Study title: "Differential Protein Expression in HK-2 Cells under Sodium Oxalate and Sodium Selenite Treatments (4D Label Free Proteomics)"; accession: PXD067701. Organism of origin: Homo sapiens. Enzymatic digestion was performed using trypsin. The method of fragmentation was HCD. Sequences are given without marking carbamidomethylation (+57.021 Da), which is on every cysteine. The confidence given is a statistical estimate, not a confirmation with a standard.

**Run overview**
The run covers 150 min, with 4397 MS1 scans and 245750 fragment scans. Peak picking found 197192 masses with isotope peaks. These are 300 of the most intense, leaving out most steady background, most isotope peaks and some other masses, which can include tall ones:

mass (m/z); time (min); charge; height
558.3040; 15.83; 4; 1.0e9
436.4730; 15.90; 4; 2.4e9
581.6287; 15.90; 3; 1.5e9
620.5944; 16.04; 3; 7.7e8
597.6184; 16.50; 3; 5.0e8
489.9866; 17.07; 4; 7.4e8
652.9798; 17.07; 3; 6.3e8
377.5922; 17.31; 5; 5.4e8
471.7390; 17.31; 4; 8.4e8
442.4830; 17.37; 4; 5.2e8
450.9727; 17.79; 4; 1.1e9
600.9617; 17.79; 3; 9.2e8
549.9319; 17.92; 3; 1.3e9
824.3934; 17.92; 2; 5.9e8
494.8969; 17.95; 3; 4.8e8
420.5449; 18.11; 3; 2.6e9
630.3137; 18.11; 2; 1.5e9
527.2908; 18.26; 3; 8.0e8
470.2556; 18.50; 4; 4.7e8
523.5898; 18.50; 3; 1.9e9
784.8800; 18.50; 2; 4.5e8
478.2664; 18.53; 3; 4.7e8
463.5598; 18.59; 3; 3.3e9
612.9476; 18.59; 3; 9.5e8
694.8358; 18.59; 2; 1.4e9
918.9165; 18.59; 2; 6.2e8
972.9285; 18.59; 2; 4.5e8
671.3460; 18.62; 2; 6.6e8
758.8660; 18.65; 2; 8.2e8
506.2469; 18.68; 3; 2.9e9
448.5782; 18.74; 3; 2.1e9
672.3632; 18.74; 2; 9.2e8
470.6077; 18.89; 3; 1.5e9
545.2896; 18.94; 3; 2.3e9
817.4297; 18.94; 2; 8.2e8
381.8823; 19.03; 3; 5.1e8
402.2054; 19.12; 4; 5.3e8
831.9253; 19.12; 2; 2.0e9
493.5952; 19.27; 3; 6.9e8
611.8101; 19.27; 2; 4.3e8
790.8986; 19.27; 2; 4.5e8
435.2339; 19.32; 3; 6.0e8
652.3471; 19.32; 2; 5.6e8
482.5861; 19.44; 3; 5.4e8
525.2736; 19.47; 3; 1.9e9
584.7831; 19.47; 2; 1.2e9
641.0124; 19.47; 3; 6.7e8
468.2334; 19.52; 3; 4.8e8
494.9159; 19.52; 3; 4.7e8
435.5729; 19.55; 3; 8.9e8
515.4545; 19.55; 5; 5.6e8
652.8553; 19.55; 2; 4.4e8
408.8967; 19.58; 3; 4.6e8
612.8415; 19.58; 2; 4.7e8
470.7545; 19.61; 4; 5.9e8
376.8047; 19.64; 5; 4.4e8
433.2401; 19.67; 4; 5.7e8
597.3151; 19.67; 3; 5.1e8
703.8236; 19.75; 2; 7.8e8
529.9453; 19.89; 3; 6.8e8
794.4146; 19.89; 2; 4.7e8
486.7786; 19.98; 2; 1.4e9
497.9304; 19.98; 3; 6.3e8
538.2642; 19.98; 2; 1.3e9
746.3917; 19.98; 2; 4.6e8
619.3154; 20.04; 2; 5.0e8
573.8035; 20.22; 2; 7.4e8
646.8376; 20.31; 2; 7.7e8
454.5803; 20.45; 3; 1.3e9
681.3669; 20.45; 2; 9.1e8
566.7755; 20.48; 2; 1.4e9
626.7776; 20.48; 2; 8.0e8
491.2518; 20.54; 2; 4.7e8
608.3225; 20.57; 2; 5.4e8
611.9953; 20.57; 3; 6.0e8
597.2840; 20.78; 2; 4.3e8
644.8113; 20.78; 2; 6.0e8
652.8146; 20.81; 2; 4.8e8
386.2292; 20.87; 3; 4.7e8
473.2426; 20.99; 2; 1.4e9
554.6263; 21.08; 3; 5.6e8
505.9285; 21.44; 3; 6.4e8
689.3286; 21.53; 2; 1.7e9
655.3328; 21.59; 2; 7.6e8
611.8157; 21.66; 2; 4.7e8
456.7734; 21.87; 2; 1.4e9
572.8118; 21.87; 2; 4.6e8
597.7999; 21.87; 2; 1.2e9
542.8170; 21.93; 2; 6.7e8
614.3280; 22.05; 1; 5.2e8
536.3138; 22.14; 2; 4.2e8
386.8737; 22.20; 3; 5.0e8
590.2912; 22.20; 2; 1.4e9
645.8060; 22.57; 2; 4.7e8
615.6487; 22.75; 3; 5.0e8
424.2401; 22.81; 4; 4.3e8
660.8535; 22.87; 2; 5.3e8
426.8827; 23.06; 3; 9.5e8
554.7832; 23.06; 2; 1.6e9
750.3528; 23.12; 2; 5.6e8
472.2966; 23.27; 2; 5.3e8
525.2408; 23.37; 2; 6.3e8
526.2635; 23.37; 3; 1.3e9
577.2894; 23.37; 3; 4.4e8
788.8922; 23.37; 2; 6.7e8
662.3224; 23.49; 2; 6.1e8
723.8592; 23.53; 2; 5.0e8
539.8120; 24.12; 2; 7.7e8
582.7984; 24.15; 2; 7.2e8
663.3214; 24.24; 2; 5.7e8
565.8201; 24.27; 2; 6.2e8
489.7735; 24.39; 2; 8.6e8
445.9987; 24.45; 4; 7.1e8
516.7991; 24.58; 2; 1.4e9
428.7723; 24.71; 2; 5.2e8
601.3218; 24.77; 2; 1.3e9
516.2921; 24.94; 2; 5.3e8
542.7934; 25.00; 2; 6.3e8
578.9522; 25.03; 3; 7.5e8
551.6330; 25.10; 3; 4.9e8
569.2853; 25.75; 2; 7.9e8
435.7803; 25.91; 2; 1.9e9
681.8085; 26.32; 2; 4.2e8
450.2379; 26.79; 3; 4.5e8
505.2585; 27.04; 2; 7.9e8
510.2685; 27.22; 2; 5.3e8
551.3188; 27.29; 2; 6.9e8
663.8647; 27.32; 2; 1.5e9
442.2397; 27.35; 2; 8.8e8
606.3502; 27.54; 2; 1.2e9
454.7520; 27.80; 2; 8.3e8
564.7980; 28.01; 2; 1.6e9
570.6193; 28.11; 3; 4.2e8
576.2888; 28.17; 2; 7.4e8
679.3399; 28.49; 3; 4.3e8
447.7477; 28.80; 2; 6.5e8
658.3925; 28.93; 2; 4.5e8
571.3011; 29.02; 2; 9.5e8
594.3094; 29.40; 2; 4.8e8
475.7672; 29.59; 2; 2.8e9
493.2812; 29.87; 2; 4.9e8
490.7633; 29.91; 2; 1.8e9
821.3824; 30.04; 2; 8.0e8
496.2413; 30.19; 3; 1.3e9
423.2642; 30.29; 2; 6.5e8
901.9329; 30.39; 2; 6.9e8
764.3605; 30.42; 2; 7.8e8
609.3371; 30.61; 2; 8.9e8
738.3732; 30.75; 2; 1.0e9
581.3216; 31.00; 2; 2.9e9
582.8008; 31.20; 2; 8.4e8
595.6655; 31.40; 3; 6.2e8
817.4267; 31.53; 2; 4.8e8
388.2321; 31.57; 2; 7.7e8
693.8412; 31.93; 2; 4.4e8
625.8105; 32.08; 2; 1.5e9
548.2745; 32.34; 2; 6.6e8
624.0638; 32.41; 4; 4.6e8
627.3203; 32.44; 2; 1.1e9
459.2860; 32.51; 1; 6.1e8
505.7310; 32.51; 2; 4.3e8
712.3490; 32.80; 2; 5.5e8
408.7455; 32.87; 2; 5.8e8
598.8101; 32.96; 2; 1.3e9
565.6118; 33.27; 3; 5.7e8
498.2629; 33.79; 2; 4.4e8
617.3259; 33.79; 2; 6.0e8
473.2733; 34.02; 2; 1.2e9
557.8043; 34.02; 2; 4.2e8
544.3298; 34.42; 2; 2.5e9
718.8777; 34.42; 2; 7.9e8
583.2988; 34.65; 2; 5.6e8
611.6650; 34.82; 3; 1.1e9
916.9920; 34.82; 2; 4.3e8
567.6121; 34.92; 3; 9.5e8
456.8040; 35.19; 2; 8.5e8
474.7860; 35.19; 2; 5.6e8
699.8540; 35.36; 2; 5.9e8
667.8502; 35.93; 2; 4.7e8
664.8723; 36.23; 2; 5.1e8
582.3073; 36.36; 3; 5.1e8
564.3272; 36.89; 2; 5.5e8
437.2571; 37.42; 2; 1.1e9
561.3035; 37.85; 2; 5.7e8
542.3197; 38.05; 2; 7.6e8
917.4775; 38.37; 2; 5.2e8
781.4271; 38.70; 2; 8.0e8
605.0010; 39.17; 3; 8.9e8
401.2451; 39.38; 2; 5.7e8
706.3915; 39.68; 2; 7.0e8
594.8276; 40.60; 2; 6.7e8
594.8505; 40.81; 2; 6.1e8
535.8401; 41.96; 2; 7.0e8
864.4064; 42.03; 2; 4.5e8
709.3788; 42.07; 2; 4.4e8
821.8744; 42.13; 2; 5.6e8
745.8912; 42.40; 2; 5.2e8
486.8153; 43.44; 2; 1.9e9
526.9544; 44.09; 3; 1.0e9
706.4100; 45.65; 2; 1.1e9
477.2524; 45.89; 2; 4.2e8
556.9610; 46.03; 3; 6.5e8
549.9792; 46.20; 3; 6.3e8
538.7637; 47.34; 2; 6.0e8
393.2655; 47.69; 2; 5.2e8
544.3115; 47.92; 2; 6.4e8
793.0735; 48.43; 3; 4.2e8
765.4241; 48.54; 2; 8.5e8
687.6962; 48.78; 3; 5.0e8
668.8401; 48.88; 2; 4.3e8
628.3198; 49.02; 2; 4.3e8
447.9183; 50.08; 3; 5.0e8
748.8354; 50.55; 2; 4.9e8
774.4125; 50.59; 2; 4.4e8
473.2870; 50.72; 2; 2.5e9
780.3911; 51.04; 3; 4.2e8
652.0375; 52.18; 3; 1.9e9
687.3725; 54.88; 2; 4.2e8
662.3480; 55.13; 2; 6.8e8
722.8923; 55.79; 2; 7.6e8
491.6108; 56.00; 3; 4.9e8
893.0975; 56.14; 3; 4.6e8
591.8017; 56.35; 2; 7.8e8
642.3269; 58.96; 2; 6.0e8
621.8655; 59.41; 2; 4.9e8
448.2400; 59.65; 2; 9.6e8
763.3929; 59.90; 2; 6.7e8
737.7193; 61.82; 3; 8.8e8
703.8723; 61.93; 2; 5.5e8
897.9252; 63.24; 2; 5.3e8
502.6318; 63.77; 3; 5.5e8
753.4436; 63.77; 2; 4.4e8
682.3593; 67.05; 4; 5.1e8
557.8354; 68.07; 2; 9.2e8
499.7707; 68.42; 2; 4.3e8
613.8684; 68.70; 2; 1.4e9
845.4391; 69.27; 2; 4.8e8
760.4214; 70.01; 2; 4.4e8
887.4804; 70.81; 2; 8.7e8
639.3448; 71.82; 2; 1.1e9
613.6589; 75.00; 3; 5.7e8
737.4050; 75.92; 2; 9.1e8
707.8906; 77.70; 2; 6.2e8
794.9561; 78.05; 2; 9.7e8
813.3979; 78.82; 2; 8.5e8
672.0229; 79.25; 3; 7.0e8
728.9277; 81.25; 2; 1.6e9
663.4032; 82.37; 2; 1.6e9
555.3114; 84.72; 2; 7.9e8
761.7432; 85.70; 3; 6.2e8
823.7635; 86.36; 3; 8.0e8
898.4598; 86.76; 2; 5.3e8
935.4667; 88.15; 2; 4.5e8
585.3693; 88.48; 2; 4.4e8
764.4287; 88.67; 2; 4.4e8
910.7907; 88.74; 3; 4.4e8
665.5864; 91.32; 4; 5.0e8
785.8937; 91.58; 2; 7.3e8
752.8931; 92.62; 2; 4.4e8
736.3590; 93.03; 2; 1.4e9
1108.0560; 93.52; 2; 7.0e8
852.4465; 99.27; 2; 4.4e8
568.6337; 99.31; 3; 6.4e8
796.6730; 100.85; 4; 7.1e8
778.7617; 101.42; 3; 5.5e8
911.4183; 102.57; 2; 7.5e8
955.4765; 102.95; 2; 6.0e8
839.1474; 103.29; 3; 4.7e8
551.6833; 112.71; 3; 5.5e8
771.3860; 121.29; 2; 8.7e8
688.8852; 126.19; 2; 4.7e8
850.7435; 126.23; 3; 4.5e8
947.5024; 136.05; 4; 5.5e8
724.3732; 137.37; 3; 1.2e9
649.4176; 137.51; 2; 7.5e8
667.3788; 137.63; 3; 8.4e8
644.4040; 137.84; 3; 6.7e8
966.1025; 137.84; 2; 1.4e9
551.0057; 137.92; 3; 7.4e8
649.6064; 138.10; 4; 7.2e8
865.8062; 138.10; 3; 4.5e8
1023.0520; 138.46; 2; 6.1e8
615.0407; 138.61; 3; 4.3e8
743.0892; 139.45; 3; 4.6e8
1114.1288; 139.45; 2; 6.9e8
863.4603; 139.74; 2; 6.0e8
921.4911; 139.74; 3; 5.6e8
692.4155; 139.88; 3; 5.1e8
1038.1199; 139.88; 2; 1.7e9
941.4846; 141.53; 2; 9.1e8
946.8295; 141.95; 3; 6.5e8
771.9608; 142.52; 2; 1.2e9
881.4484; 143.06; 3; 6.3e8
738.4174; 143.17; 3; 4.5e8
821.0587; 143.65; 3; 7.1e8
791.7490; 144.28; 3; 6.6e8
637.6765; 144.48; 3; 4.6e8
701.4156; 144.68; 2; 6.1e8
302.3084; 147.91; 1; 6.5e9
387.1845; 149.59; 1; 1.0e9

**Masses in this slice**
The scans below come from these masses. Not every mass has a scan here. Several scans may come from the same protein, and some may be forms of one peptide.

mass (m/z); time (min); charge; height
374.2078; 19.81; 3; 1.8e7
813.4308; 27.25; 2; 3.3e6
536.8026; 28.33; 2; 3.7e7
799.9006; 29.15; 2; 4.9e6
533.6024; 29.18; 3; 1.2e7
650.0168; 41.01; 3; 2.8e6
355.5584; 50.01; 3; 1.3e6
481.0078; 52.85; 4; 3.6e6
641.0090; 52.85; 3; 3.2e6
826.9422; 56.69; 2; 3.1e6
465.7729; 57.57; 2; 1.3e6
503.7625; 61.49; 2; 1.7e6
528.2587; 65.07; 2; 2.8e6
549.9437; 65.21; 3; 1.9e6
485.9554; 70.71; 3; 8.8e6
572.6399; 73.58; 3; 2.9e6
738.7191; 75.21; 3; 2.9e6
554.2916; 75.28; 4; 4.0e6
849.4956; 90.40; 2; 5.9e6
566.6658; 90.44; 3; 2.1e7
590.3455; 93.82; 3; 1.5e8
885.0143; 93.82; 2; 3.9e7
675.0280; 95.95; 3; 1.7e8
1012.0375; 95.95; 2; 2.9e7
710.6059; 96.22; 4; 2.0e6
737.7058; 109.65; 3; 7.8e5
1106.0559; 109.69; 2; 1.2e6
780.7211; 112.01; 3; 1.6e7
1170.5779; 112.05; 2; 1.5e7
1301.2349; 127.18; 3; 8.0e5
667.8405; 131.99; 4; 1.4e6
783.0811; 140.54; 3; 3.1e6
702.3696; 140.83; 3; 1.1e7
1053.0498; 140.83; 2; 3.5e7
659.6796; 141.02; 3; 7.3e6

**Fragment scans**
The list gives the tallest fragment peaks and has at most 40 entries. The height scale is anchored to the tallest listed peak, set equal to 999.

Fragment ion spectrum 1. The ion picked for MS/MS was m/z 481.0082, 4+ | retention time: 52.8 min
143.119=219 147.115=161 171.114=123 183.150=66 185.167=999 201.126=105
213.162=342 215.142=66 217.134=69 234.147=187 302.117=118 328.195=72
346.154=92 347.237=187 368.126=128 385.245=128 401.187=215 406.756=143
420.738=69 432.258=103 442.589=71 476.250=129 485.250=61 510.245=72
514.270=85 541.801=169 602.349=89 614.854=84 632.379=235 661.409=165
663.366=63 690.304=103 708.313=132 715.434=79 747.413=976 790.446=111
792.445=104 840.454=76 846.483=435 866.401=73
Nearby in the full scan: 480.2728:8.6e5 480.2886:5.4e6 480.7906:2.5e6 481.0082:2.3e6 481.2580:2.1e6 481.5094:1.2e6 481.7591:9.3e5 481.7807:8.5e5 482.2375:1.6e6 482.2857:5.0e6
Ions assigned: y1 = 147.12, y2 = 234.15, y6 = 632.38, y8 = 840.45, y8^2+ = 420.74, y9^2+ = 485.25, y10^2+ = 541.80, y9-H2O^2+ = 476.25, b3-H2O = 346.15, b6-H2O = 708.31
Likeliest peptide: EPHFQSLLEAHDIVASK
Estimated probability: 0.90
Competing matches: n/a

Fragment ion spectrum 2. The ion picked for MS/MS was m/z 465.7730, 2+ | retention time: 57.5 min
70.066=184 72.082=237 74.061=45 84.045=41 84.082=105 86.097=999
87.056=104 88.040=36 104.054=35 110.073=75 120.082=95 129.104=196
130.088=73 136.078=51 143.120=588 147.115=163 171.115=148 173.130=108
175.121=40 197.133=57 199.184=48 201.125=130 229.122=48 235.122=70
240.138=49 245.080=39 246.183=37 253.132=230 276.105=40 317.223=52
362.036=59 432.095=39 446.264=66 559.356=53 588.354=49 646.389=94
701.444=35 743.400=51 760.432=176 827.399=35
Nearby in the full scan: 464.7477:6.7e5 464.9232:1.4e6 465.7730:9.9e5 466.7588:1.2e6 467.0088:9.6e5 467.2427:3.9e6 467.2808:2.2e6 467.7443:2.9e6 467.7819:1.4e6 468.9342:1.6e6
Ions assigned: y1 = 147.12, y2 = 246.18, y3 = 317.22, y4 = 446.26, y5 = 559.36, y6 = 646.39, y7 = 760.43, b2 = 171.12, y1-H2O = 129.10, y1-NH3 = 130.09, y7-NH3 = 743.40, a2 = 143.12, int. SL-CO = 173.13, int. SL = 201.13, Imm-V = 72.08, Imm-E-H2O = 84.05, Imm-K-NH3 = 84.08, Imm-L/I = 86.10, Imm-N = 87.06
Likeliest peptide: GLNSLEAVK
Estimated probability: 0.99
Competing matches: n/a

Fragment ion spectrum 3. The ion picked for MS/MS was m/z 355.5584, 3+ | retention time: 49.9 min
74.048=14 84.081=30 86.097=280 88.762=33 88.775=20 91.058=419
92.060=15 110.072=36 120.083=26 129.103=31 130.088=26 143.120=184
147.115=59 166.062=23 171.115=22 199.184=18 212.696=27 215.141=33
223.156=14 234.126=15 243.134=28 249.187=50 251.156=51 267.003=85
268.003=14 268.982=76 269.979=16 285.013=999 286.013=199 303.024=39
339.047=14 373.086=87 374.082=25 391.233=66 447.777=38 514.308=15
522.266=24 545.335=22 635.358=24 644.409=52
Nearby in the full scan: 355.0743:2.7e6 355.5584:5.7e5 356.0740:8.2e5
Ions assigned: y1 = 147.12, y5 = 545.34, y6 = 644.41, y7^2+ = 391.23, y8^2+ = 447.78, b2 = 171.12, y1-H2O = 129.10, y1-NH3 = 130.09, a2 = 143.12, Imm-K-NH3 = 84.08, Imm-L/I = 86.10, Imm-H = 110.07
Likeliest peptide: GLLHVGDIIK
Estimated probability: 0.90
Competing matches: n/a

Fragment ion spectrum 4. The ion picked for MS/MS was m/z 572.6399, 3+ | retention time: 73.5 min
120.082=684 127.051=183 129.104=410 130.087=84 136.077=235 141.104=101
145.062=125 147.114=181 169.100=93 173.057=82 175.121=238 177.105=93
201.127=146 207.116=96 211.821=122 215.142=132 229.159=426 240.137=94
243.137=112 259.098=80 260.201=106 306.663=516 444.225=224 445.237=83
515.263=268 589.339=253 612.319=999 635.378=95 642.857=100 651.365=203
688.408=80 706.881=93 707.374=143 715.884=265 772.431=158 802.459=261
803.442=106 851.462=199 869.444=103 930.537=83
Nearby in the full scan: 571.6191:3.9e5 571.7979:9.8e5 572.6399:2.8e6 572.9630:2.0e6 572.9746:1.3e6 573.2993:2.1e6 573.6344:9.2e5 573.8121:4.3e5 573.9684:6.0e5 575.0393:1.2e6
Ions assigned: y1 = 147.11, y2 = 260.20, y5 = 589.34, y6 = 688.41, y7 = 802.46, y8 = 930.54, y11^2+ = 651.37, y12^2+ = 715.88, y13^2+ = 772.43, b2 = 173.06, y1-H2O = 129.10, y1-NH3 = 130.09, y11-NH3^2+ = 642.86, y12-H2O^2+ = 706.88, y12-NH3^2+ = 707.37, a2 = 145.06
Likeliest peptide: GDLEEELKNVTNNLK
Estimated probability: 0.99
Competing matches: n/a

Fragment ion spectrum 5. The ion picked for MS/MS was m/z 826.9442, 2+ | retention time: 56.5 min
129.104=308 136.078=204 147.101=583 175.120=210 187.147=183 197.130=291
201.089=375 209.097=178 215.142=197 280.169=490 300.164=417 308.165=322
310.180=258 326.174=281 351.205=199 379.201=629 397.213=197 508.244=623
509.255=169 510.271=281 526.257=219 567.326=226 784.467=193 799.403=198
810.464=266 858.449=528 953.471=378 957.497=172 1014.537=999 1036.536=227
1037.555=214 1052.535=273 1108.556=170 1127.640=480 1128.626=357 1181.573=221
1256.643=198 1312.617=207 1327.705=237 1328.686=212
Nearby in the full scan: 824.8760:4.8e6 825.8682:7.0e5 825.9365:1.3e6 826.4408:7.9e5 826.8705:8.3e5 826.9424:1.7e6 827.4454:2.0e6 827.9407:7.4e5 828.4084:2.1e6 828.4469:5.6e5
Ions assigned: y2 = 310.18, y5 = 567.33, y8 = 858.45, y10 = 1014.54, y13 = 1327.71, b3 = 326.17, b4 = 397.21, b5 = 526.26, y1-H2O = 129.10, b2-H2O = 209.10, b3-H2O = 308.17, b4-H2O = 379.20, b5-H2O = 508.24, Imm-Y = 136.08
Likeliest peptide: EPVAEIGVGAYGTVYK
Estimated probability: 0.90
Competing matches: n/a

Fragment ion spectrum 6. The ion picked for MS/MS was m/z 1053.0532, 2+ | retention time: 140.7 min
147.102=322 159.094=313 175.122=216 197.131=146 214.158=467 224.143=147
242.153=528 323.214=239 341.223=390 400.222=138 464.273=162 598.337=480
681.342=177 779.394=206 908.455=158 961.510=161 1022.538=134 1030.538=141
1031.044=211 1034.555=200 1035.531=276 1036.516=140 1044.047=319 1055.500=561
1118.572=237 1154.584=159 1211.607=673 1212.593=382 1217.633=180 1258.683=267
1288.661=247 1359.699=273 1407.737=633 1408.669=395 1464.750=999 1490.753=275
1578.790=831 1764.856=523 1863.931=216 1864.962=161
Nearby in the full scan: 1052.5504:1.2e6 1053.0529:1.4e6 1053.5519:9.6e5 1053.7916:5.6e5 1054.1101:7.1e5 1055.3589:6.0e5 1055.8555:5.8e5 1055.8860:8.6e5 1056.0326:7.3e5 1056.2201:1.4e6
Ions assigned: y1 = 175.12, y4 = 464.27, y6 = 779.39, y8 = 1055.50, y9 = 1154.58, y10 = 1211.61, y12 = 1407.74, y13 = 1464.75, y14 = 1578.79, y15 = 1764.86, y16 = 1863.93, b2 = 242.15, b3 = 341.22, b2-H2O = 224.14, b3-H2O = 323.21, b6-NH3 = 681.34, a2 = 214.16, prec-H2O^2+ = 1044.05, int. PV = 197.13, Imm-W = 159.09
Likeliest peptide: QIVWNGPVGVFEWEAFAR
Estimated probability: 0.99
Competing matches: n/a

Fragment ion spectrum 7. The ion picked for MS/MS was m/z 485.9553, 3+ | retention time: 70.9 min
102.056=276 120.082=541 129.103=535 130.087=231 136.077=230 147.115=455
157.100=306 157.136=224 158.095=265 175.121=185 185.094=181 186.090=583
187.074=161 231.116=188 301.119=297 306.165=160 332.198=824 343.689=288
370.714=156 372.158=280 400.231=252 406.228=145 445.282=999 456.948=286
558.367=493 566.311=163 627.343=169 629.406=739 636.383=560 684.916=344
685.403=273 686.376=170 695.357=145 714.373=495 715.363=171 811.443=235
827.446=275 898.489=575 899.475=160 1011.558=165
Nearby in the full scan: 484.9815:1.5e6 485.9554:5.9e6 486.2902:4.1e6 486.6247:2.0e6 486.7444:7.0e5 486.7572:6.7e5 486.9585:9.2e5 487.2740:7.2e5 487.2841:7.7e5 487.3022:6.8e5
Ions assigned: y1 = 147.12, y4 = 332.20, y5 = 445.28, y6 = 558.37, y7 = 629.41, y12^2+ = 636.38, y13^2+ = 684.92, b2 = 185.09, b6 = 714.37, b7 = 827.45, b8 = 898.49, y1-H2O = 129.10, y1-NH3 = 130.09, a2 = 157.10, int. GGA = 186.09, Imm-E = 102.06, Imm-F = 120.08
Likeliest peptide: SPERPFLAILGGAK
Estimated probability: 0.99
Competing matches: n/a

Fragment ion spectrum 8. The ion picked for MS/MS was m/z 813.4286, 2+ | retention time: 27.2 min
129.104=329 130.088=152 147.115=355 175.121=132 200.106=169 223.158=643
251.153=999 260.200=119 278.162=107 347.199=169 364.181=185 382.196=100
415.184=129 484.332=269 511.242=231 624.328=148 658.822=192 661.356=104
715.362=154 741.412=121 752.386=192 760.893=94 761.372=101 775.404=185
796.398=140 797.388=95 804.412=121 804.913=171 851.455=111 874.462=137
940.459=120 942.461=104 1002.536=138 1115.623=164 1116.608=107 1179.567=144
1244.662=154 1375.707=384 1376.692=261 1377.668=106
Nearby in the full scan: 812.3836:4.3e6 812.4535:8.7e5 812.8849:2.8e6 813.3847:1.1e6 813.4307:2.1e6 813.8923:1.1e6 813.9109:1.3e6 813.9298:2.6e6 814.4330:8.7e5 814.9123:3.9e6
Ions assigned: no ion series assigned
Likeliest peptide: unknown

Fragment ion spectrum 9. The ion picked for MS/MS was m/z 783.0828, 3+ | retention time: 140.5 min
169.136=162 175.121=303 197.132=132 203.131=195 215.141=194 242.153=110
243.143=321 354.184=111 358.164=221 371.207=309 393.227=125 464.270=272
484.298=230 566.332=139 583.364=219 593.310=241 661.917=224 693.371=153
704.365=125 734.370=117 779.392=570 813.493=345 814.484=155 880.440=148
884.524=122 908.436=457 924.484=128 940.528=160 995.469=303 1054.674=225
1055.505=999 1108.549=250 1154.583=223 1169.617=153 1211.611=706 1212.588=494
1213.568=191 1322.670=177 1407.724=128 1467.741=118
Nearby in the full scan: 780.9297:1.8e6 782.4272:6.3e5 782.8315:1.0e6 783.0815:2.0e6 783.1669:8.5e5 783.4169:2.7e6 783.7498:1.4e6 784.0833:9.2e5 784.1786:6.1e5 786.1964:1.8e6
Relative to scan 6, the neutral mass is about 242.13 Da heavier. Shared peaks include scan 6's y1, y4, y6, y8, y9, y10 and y12. Moved by the same mass: scan 6's b2 to 484.30 (b4 here), b3 to 583.36 (b5 here).
Ions assigned: y1 = 175.12, y3 = 393.23, y4 = 464.27, y5 = 593.31, y6 = 779.39, y7 = 908.44, y8 = 1055.51, y9 = 1154.58, y10 = 1211.61, y12 = 1407.72, y12^2+ = 704.37, b3 = 371.21, b4 = 484.30, b5 = 583.36, b3-NH3 = 354.18, b5-NH3 = 566.33, int. PV-CO = 169.14, int. PV = 197.13, int. QI = 242.15
Likeliest peptide: AK(carb)QIVWNGPVGVFEWEAFAR
Estimated probability: 0.85
Competing matches: (carb)-AKQIVWNGPVGVFEWEAFAR, probability 0.05
The doubt is over which residue is modified.

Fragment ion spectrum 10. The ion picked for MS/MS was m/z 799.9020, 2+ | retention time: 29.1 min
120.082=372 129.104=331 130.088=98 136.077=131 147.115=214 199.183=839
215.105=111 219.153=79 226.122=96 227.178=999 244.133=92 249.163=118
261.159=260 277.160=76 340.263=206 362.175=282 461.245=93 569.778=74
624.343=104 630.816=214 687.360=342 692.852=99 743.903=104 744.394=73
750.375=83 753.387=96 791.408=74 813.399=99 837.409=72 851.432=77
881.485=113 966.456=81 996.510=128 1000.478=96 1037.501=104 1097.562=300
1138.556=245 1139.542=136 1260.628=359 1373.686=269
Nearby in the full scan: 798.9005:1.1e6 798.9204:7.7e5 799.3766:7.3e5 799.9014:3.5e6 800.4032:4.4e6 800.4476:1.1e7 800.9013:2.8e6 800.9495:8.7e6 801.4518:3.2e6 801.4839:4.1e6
Ions assigned: y1 = 147.12, y7 = 851.43, y8 = 966.46, y9 = 1037.50, y12^2+ = 692.85, y13^2+ = 750.38, b2 = 215.11, b3 = 362.18, b4 = 461.25, b10 = 1138.56, b10^2+ = 569.78, y1-H2O = 129.10, y1-NH3 = 130.09, Imm-F = 120.08
Likeliest peptide: VDFVTADKFDENAK
Estimated probability: 0.95
Competing matches: n/a

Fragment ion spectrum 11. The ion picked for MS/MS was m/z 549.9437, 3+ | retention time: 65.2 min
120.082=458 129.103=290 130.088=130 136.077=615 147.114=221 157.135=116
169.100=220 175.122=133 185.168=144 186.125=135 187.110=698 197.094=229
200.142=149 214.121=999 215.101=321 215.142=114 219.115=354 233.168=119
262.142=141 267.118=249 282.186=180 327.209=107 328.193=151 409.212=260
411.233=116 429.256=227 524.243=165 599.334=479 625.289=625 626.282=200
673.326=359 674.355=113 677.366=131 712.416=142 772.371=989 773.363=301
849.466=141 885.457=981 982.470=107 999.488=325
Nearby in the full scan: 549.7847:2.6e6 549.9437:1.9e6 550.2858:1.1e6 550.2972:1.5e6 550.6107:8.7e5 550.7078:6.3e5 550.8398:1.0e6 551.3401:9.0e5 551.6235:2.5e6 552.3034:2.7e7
Ions assigned: y1 = 175.12, y5 = 599.33, y6 = 712.42, y7 = 849.47, y11^2+ = 677.37, b11^2+ = 673.33, a2 = 267.12, Imm-F = 120.08, Imm-Y = 136.08
Likeliest peptide: YMDEIFHLPQAQR
Estimated probability: 0.85
Competing matches: n/a

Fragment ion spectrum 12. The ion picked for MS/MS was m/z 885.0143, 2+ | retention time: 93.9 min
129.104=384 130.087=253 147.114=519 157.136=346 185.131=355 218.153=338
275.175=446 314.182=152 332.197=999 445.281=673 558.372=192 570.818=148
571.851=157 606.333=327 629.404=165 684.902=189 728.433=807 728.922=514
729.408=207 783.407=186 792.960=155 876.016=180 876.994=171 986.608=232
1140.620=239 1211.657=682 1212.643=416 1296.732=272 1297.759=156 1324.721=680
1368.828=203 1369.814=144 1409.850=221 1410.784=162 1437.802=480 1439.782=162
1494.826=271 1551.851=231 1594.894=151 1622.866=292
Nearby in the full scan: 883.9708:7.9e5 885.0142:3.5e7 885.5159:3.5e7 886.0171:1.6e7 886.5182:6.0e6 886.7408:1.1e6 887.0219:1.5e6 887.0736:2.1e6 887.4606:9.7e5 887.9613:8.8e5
Relative to scan 7, the neutral mass is about 313.17 Da heavier. Shared peaks include scan 7's y1, y4, y5, y6, y7 and y13^2+. Moved by the same mass, divided by the ion's charge: scan 7's b7 to 1140.62 (b10 here), b8 to 1211.66 (b11 here), y12^2+ to 792.96 (y15^2+ here).
Ions assigned: y1 = 147.11, y2 = 218.15, y3 = 275.18, y4 = 332.20, y5 = 445.28, y6 = 558.37, y7 = 629.40, y10 = 986.61, y11^2+ = 571.85, y13 = 1368.83, y13^2+ = 684.90, y14^2+ = 728.43, y15^2+ = 792.96, b2 = 185.13, b7 = 783.41, b10 = 1140.62, b10^2+ = 570.82, b11 = 1211.66, b11^2+ = 606.33, b12 = 1324.72, b13 = 1437.80, b14 = 1494.83, b15 = 1551.85, b16 = 1622.87, y1-H2O = 129.10, y1-NH3 = 130.09, a2 = 157.14, prec-H2O^2+ = 876.02
Likeliest peptide: ALESPERPFLAILGGAK
Estimated probability: 0.99
Competing matches: n/a

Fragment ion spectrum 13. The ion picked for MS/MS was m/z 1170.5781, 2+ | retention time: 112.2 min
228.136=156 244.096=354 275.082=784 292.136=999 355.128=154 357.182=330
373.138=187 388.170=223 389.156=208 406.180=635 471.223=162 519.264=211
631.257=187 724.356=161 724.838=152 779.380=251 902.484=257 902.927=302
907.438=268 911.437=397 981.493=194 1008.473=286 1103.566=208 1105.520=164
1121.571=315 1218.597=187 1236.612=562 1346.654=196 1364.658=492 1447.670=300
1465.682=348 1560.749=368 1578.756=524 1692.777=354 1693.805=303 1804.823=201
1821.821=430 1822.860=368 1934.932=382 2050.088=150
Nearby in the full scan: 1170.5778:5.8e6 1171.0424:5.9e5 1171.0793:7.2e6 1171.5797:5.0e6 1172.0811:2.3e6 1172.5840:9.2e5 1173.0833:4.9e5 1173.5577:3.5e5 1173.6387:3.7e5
Ions assigned: y2 = 292.14, y3 = 406.18, y4 = 519.26, b3 = 373.14, b7 = 779.38, b8 = 907.44, b9 = 1008.47, b10 = 1121.57, b11 = 1236.61, b12 = 1364.66, b13 = 1465.68, b14 = 1578.76, b16^2+ = 911.44, b17 = 1934.93, y3-H2O = 388.17, y3-NH3 = 389.16, b3-H2O = 355.13, b10-H2O = 1103.57, b11-H2O = 1218.60, b12-H2O = 1346.65, b13-H2O = 1447.67, b13-H2O^2+ = 724.36, b13-NH3^2+ = 724.84, b14-H2O = 1560.75, b16-NH3 = 1804.82, b16-NH3^2+ = 902.93, int. LN = 228.14, int. EN = 244.10, int. NC = 275.08, int. LDQ = 357.18, int. NELN = 471.22
Likeliest peptide: EENVGLHQTLDQTLNELNCI
Estimated probability: 0.99
Competing matches: n/a

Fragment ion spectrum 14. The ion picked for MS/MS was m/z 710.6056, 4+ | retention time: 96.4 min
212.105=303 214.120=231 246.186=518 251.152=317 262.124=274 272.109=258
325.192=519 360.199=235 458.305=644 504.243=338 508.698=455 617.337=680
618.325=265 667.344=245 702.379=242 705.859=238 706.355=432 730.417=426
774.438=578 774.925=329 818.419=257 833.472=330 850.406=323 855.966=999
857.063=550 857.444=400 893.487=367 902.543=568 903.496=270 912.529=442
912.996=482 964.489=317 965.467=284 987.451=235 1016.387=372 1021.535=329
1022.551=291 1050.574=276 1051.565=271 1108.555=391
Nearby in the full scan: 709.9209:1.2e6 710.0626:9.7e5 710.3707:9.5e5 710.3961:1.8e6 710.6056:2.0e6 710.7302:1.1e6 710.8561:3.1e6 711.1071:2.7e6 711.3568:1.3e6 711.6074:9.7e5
Ions assigned: no ion series assigned
Likeliest peptide: none found

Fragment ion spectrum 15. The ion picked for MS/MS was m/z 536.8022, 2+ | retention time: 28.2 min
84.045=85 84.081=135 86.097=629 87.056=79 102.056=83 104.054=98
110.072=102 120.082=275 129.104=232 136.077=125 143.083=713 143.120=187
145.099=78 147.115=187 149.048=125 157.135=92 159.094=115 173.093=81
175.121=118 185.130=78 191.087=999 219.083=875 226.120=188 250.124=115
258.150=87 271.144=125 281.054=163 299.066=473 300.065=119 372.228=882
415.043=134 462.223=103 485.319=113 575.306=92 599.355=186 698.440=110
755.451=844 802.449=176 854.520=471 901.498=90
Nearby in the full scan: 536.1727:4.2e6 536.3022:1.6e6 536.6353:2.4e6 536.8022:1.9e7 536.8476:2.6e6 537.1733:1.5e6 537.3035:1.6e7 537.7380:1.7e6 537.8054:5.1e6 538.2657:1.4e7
Ions assigned: y1 = 147.12, y3 = 372.23, y4 = 485.32, y5 = 599.36, y7 = 755.45, y8 = 854.52, b2 = 219.08, y1-H2O = 129.10, y2-NH3 = 258.15, a2 = 191.09, int. PQ = 226.12, int. GVN = 271.14, Imm-Q-NH3 = 84.05, Imm-K-NH3 = 84.08, Imm-L/I = 86.10, Imm-N = 87.06, Imm-M = 104.05
Likeliest peptide: SMVGVNLPQK
Estimated probability: 0.99
Competing matches: n/a

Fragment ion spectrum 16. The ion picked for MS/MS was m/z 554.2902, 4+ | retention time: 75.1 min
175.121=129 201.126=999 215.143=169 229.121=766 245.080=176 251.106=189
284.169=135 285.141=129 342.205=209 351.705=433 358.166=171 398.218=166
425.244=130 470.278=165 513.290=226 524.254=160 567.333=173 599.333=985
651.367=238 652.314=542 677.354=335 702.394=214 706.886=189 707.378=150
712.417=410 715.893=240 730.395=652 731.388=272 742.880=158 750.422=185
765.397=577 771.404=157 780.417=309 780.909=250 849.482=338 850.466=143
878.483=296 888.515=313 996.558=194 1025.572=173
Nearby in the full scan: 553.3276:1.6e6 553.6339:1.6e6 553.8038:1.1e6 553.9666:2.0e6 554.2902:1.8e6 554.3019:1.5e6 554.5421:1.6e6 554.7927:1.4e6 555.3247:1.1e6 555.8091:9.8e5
Against scan 11, this peptide measures about 566.32 Da heavier. Shared peaks include scan 11's y1, y5, y6, y7 and y11^2+.
Ions assigned: y1 = 175.12, y5 = 599.33, y6 = 712.42, y7 = 849.48, y7^2+ = 425.24, y8 = 996.56, y11^2+ = 677.35, y12^2+ = 742.88, b4 = 470.28, b5 = 567.33, b5^2+ = 284.17, b6 = 730.40, int. DEI = 358.17
Likeliest peptide: ALREPYMDEIFHLPQAQR
Estimated probability: 0.90
Competing matches: n/a

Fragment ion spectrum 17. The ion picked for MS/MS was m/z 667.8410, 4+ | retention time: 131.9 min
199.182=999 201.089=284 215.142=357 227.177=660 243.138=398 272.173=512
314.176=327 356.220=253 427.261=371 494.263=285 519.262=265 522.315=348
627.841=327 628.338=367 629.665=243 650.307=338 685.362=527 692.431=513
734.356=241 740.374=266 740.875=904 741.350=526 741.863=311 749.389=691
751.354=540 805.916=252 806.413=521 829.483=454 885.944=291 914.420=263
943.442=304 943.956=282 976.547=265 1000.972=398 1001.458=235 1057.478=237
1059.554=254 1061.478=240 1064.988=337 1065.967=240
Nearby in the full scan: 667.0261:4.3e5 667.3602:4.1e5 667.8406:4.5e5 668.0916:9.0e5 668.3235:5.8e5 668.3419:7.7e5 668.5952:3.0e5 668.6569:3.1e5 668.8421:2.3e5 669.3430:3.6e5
Ions assigned: y2 = 272.17, y4 = 522.32, y6 = 692.43, y7 = 829.48, y8 = 976.55, y10^2+ = 627.84, y11^2+ = 685.36, y12^2+ = 749.39, y13^2+ = 805.92, y14^2+ = 885.94, y15^2+ = 943.44, y17^2+ = 1064.99, b2 = 227.18, b3 = 356.22, b4 = 427.26, y12-H2O^2+ = 740.37, y12-NH3^2+ = 740.88, a2 = 199.18, int. EA = 201.09, int. LE-CO = 215.14, int. LE = 243.14, y10^2+ M+1 = 628.34
Likeliest peptide: ILEAIENDCIQDFMFHGIHLPR
Estimated probability: 0.99
Competing matches: n/a

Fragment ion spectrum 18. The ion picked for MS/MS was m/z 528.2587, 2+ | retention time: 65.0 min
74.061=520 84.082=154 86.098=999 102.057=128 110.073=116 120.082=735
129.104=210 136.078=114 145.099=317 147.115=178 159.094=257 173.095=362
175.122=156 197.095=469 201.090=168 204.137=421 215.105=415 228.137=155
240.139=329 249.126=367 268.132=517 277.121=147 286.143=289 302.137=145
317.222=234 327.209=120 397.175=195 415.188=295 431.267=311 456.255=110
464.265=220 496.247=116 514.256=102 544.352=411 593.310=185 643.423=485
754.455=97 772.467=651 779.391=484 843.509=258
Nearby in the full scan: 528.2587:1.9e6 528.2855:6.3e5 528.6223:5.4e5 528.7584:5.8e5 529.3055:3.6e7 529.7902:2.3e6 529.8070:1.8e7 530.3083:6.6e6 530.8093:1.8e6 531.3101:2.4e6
Compared with scan 6, this peptide measures about 1049.59 Da lighter. Recurring here: that scan's y1, y4 and y6.
Ions assigned: y1 = 175.12, y4 = 464.27, y5 = 593.31, y6 = 779.39, b2 = 277.12, a2 = 249.13, Imm-E = 102.06, Imm-F = 120.08, Imm-W = 159.09
Likeliest peptide: FEWEAFAR
Estimated probability: 0.80
Competing matches: n/a

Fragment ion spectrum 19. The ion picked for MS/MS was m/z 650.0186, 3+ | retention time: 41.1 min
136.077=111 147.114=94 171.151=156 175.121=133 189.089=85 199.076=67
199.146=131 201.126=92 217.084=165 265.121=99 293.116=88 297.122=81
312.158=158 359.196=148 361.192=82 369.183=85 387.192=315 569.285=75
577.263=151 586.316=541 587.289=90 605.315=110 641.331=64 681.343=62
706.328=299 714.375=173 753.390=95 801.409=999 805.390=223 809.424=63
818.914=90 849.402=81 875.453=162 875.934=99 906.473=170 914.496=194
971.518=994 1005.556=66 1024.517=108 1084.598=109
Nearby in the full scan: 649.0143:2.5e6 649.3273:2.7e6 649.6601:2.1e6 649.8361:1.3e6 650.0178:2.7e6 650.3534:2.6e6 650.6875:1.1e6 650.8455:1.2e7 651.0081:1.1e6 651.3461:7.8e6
Ions assigned: y1 = 147.11, y3 = 359.20, y5 = 587.29, y12^2+ = 641.33, y14^2+ = 753.39, y15^2+ = 818.91, y16^2+ = 875.45, b2 = 199.15, y5-H2O = 569.29, a2 = 171.15
Likeliest peptide: VVLMSHLGRPDGVPMPDK
Estimated probability: 0.90
Competing matches: n/a

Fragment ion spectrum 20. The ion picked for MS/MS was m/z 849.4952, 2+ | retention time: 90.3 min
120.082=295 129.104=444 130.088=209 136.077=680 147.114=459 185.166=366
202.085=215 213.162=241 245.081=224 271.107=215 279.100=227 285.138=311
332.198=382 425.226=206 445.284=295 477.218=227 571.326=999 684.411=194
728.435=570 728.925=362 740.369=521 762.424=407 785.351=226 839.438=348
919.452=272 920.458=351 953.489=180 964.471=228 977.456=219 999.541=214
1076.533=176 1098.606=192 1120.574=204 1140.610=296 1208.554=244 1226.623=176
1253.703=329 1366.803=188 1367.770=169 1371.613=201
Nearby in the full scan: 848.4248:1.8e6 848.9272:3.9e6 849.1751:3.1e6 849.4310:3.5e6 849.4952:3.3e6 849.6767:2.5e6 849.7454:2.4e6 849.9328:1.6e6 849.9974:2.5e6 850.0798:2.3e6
Against scan 12, the neutral mass is about 71.04 Da lighter. Recurring here: that scan's y1, y4, y5 and y14^2+. Moved by the same mass: that scan's b11 to 1140.61 (b10 here), b12 to 1253.70 (b11 here).
Ions assigned: y1 = 147.11, y4 = 332.20, y5 = 445.28, y14^2+ = 728.44, b10 = 1140.61, b11 = 1253.70, b12 = 1366.80, y1-H2O = 129.10, y1-NH3 = 130.09, Imm-F = 120.08
Likeliest peptide: LESPERPFLAILGGAK
Estimated probability: 0.90
Competing matches: n/a

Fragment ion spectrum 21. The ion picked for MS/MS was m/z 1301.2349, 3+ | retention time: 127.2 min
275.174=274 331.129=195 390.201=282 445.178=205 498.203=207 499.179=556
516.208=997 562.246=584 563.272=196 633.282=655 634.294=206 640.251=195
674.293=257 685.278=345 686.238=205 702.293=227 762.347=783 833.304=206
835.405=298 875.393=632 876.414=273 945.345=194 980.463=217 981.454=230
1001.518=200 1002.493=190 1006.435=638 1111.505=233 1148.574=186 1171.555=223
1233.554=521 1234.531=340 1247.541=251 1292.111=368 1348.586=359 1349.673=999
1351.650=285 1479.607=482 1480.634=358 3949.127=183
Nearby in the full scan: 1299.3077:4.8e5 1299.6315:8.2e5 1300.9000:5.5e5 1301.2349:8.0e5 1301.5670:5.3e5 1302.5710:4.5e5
Ions assigned: y3 = 275.17, y4 = 390.20, y6 = 562.25, y7 = 633.28, y10 = 1006.44, y12 = 1233.55, y13 = 1348.59, b3 = 331.13, b5 = 516.21, b6 = 702.29, b5-H2O = 498.20, b5-NH3 = 499.18, b8-NH3 = 945.35, a6 = 674.29
Likeliest peptide: NTDNAWMETEAVNYHDETGEIMDNLMLEAGDDAGK picked at isotope +2
Estimated probability: 0.60
Competing matches: NTDNAWMETEAVNYHDETGEIMDN(deam)LMLEAGDDAGK picked at isotope +1, probability 0.25
A deamidated peptide is hard to tell from a heavier isotope of the unmodified one.

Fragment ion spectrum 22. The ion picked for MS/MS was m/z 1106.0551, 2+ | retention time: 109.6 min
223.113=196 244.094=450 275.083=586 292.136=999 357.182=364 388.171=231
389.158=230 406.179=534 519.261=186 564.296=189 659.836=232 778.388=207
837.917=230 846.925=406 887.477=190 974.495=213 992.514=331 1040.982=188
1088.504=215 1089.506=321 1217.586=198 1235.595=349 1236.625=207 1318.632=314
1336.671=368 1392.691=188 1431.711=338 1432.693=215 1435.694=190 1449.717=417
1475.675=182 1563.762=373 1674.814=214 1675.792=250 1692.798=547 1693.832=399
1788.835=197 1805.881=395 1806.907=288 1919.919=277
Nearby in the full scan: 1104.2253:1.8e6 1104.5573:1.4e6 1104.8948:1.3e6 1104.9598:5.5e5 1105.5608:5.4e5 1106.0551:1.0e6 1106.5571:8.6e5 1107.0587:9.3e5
Relative to scan 13, the neutral mass is about 129.05 Da lighter. Recurring here: that scan's y2, y3 and y4. Moved by the same mass: that scan's b3 to 244.09 (b2 here), b8 to 778.39 (b7 here), b10 to 992.51 (b9 here), b12 to 1235.60 (b11 here), b14 to 1449.72 (b13 here).
Ions assigned: y2 = 292.14, y3 = 406.18, y4 = 519.26, b2 = 244.09, b7 = 778.39, b9 = 992.51, b11 = 1235.60, b12 = 1336.67, b13 = 1449.72, b14 = 1563.76, b15 = 1692.80, b15^2+ = 846.93, b16 = 1805.88, b17 = 1919.92, b9-H2O = 974.50, b11-H2O = 1217.59, b12-H2O = 1318.63, b12-H2O^2+ = 659.84, b13-H2O = 1431.71, b13-NH3 = 1432.69, b15-H2O = 1674.81, b15-NH3 = 1675.79, b15-H2O^2+ = 837.92, int. NC = 275.08
Likeliest peptide: ENVGLHQTLDQTLNELNCI
Estimated probability: 0.99
Competing matches: n/a

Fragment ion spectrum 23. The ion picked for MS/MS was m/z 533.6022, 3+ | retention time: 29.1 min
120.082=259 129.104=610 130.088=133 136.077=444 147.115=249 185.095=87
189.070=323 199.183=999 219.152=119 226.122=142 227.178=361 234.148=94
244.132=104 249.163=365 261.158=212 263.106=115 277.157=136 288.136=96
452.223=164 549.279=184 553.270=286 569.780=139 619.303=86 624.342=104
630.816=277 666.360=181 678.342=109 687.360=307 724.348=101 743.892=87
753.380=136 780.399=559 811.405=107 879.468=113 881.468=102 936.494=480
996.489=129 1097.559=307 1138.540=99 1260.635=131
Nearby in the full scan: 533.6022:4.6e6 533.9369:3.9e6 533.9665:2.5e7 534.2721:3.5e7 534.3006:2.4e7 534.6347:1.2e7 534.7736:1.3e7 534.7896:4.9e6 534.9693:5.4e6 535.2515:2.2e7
Same neutral mass as scan 10, at another charge and at about the same time. The peaks in common include that scan's b10, b10^2+ and y1.
Ions assigned: y1 = 147.12, y11^2+ = 619.30, b10 = 1138.54, b10^2+ = 569.78, y1-H2O = 129.10, y1-NH3 = 130.09, Imm-F = 120.08
Likeliest peptide: VDFVTADKFDENAK
Estimated probability: 0.60
Competing matches: n/a

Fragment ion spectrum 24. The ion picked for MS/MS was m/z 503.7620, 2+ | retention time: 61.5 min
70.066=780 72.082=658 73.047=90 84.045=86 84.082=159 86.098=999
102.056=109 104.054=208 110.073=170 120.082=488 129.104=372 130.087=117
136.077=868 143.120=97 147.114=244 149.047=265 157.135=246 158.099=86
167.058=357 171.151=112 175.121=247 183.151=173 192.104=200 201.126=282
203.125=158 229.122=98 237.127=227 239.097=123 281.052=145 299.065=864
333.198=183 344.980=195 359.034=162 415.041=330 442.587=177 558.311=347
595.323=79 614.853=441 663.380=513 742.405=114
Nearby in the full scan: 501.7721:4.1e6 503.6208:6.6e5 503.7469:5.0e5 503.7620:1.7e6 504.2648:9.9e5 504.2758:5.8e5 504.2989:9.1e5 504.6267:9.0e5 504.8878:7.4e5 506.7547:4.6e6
Ions assigned: y1 = 147.11, y2 = 333.20, y4 = 595.32, y5 = 742.41, y1-H2O = 129.10, y1-NH3 = 130.09, a2 = 237.13, Imm-V = 72.08, Imm-K-NH3 = 84.08, Imm-F = 120.08, Imm-Y = 136.08
Likeliest peptide: YTFYVWK
Estimated probability: 0.70
Competing matches: n/a

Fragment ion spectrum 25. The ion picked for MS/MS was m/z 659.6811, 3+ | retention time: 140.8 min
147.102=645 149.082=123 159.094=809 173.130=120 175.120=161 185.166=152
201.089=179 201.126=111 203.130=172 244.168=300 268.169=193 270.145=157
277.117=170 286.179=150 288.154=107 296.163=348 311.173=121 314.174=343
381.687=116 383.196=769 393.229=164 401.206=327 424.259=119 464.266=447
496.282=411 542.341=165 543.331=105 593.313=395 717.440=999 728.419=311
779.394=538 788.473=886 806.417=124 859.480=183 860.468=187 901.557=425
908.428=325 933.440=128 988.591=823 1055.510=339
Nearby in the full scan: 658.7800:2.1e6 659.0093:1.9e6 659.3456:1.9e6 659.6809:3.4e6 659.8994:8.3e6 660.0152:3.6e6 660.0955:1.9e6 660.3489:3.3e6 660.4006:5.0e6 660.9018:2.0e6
Compared with scan 6, the neutral mass is about 128.07 Da lighter. The peaks in common include scan 6's y1, y4, y6 and y8.
Ions assigned: y1 = 175.12, y3 = 393.23, y4 = 464.27, y5 = 593.31, y6 = 779.39, y7 = 908.43, y8 = 1055.51, y5-H2O^2+ = 288.15, y6-NH3^2+ = 381.69, b8-NH3 = 806.42, a2 = 185.17, int. GPVG = 311.17, Imm-W = 159.09
Likeliest peptide: IVWNGPVGVFEWEAFAR
Estimated probability: 0.90
Competing matches: n/a

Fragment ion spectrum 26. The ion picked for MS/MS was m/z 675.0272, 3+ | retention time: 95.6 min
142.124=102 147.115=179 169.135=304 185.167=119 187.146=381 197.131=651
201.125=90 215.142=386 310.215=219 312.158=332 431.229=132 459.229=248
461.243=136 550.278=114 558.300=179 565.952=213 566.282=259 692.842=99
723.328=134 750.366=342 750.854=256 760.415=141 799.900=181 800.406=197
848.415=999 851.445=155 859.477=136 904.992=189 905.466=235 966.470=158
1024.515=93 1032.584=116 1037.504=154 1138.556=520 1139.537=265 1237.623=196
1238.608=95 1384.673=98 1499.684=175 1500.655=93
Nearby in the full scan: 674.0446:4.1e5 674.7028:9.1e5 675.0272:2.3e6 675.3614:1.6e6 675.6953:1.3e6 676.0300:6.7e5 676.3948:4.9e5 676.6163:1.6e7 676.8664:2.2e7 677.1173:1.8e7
Compared with scan 10, this peptide measures about 424.27 Da heavier. The peaks in common include scan 10's y1, y7, y8, y9, y12^2+ and y13^2+.
Ions assigned: y1 = 147.12, y4 = 461.24, y7 = 851.45, y8 = 966.47, y9 = 1037.50, y10 = 1138.56, y11 = 1237.62, y12 = 1384.67, y12^2+ = 692.84, y13^2+ = 750.37, y14^2+ = 799.90, y15^2+ = 848.42, y15^3+ = 565.95, b2 = 215.14, y2-NH3 = 201.13, b2-H2O = 197.13, b3-H2O = 310.22, a2 = 187.15, int. PVD = 312.16, int. PVDF = 459.23, int. PVDFV = 558.30, y15^3+ M+1 = 566.28, y14^2+ M+1 = 800.41
Likeliest peptide: ITLPVDFVTADKFDENAK
Estimated probability: 0.99
Competing matches: n/a

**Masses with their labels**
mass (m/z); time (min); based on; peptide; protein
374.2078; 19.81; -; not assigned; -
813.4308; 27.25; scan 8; not assigned; -
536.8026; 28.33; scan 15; SMVGVNLPQK; PGK1
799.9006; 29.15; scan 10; VDFVTADKFDENAK; PGK1
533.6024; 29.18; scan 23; VDFVTADKFDENAK (uncertain); PGK1, if the peptide is right
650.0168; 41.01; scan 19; VVLMSHLGRPDGVPMPDK; PGK1 (or a close relative)
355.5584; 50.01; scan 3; GLLHVGDIIK; PALS2 (or a close relative)
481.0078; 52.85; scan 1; EPHFQSLLEAHDIVASK; PALS2
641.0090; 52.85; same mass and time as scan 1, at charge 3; EPHFQSLLEAHDIVASK; PALS2
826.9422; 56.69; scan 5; EPVAEIGVGAYGTVYK; CDK4
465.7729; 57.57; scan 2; GLNSLEAVK; TPM4
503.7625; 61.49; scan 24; YTFYVWK (uncertain); ALG10 (or a close relative), if the peptide is right
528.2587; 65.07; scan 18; FEWEAFAR (uncertain); PGK1, if the peptide is right
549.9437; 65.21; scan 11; YMDEIFHLPQAQR; ALG10 (or a close relative)
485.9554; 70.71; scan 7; SPERPFLAILGGAK; PGK1
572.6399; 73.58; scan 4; GDLEEELKNVTNNLK; TPM4
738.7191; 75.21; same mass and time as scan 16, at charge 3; ALREPYMDEIFHLPQAQR; ALG10 (or a close relative)
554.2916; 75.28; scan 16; ALREPYMDEIFHLPQAQR; ALG10 (or a close relative)
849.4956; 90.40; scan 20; LESPERPFLAILGGAK; PGK1
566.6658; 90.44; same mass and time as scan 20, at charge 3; LESPERPFLAILGGAK; PGK1
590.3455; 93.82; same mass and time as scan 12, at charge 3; ALESPERPFLAILGGAK; PGK1
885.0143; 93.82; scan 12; ALESPERPFLAILGGAK; PGK1
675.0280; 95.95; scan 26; ITLPVDFVTADKFDENAK; PGK1
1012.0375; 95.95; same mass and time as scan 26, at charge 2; ITLPVDFVTADKFDENAK; PGK1
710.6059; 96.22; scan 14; not assigned; -
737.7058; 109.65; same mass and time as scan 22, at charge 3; ENVGLHQTLDQTLNELNCI; TPM4
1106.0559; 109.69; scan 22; ENVGLHQTLDQTLNELNCI; TPM4
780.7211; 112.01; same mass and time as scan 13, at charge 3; EENVGLHQTLDQTLNELNCI; TPM4
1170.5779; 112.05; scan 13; EENVGLHQTLDQTLNELNCI; TPM4
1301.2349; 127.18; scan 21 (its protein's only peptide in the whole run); NTDNAWMETEAVNYHDETGEIMDNLMLEAGDDAGK picked at isotope +2 (uncertain); NUDT9 (rests on one peptide)
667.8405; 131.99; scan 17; ILEAIENDCIQDFMFHGIHLPR; NCAPG2
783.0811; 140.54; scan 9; AK(carb)QIVWNGPVGVFEWEAFAR (site uncertain); PGK1
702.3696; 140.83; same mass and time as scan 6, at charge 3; QIVWNGPVGVFEWEAFAR; PGK1
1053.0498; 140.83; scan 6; QIVWNGPVGVFEWEAFAR; PGK1
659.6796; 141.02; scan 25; IVWNGPVGVFEWEAFAR; PGK1

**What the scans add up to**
- Scans 1 and 3: 2 peptides of Protein PALS2 (PALS2, Q9NZW5). These scans cover residues 86-102 and 167-176 of its 540 residues. 1 of the peptides could also come from a close relative.
- Scans 2, 4, 13 and 22: 4 peptides of Tropomyosin alpha-4 chain (TPM4, P67936). These scans cover residues 3-11, 155-169 and 229-248 of its 248 residues.
- Scans 6, 7, 9, 10, 12, 15, 19, 20, 25 and 26: 10 peptides of Phosphoglycerate kinase 1 (PGK1, P00558). These scans cover residues 58-75, 175-184, 200-216, 280-297 and 331-350 of its 417 residues. 1 of the peptides could also come from a close relative. Scans 18 and 23 may belong here too.
- Scans 11 and 16: 2 peptides of Dol-P-Glc:Glc(2)Man(9)GlcNAc(2)-PP-Dol alpha-1,2-glucosyltransferase (ALG10, Q5BKT4). These scans cover residues 30-47 of its 473 residues. Each could also come from a close relative. Scan 24 may belong here too.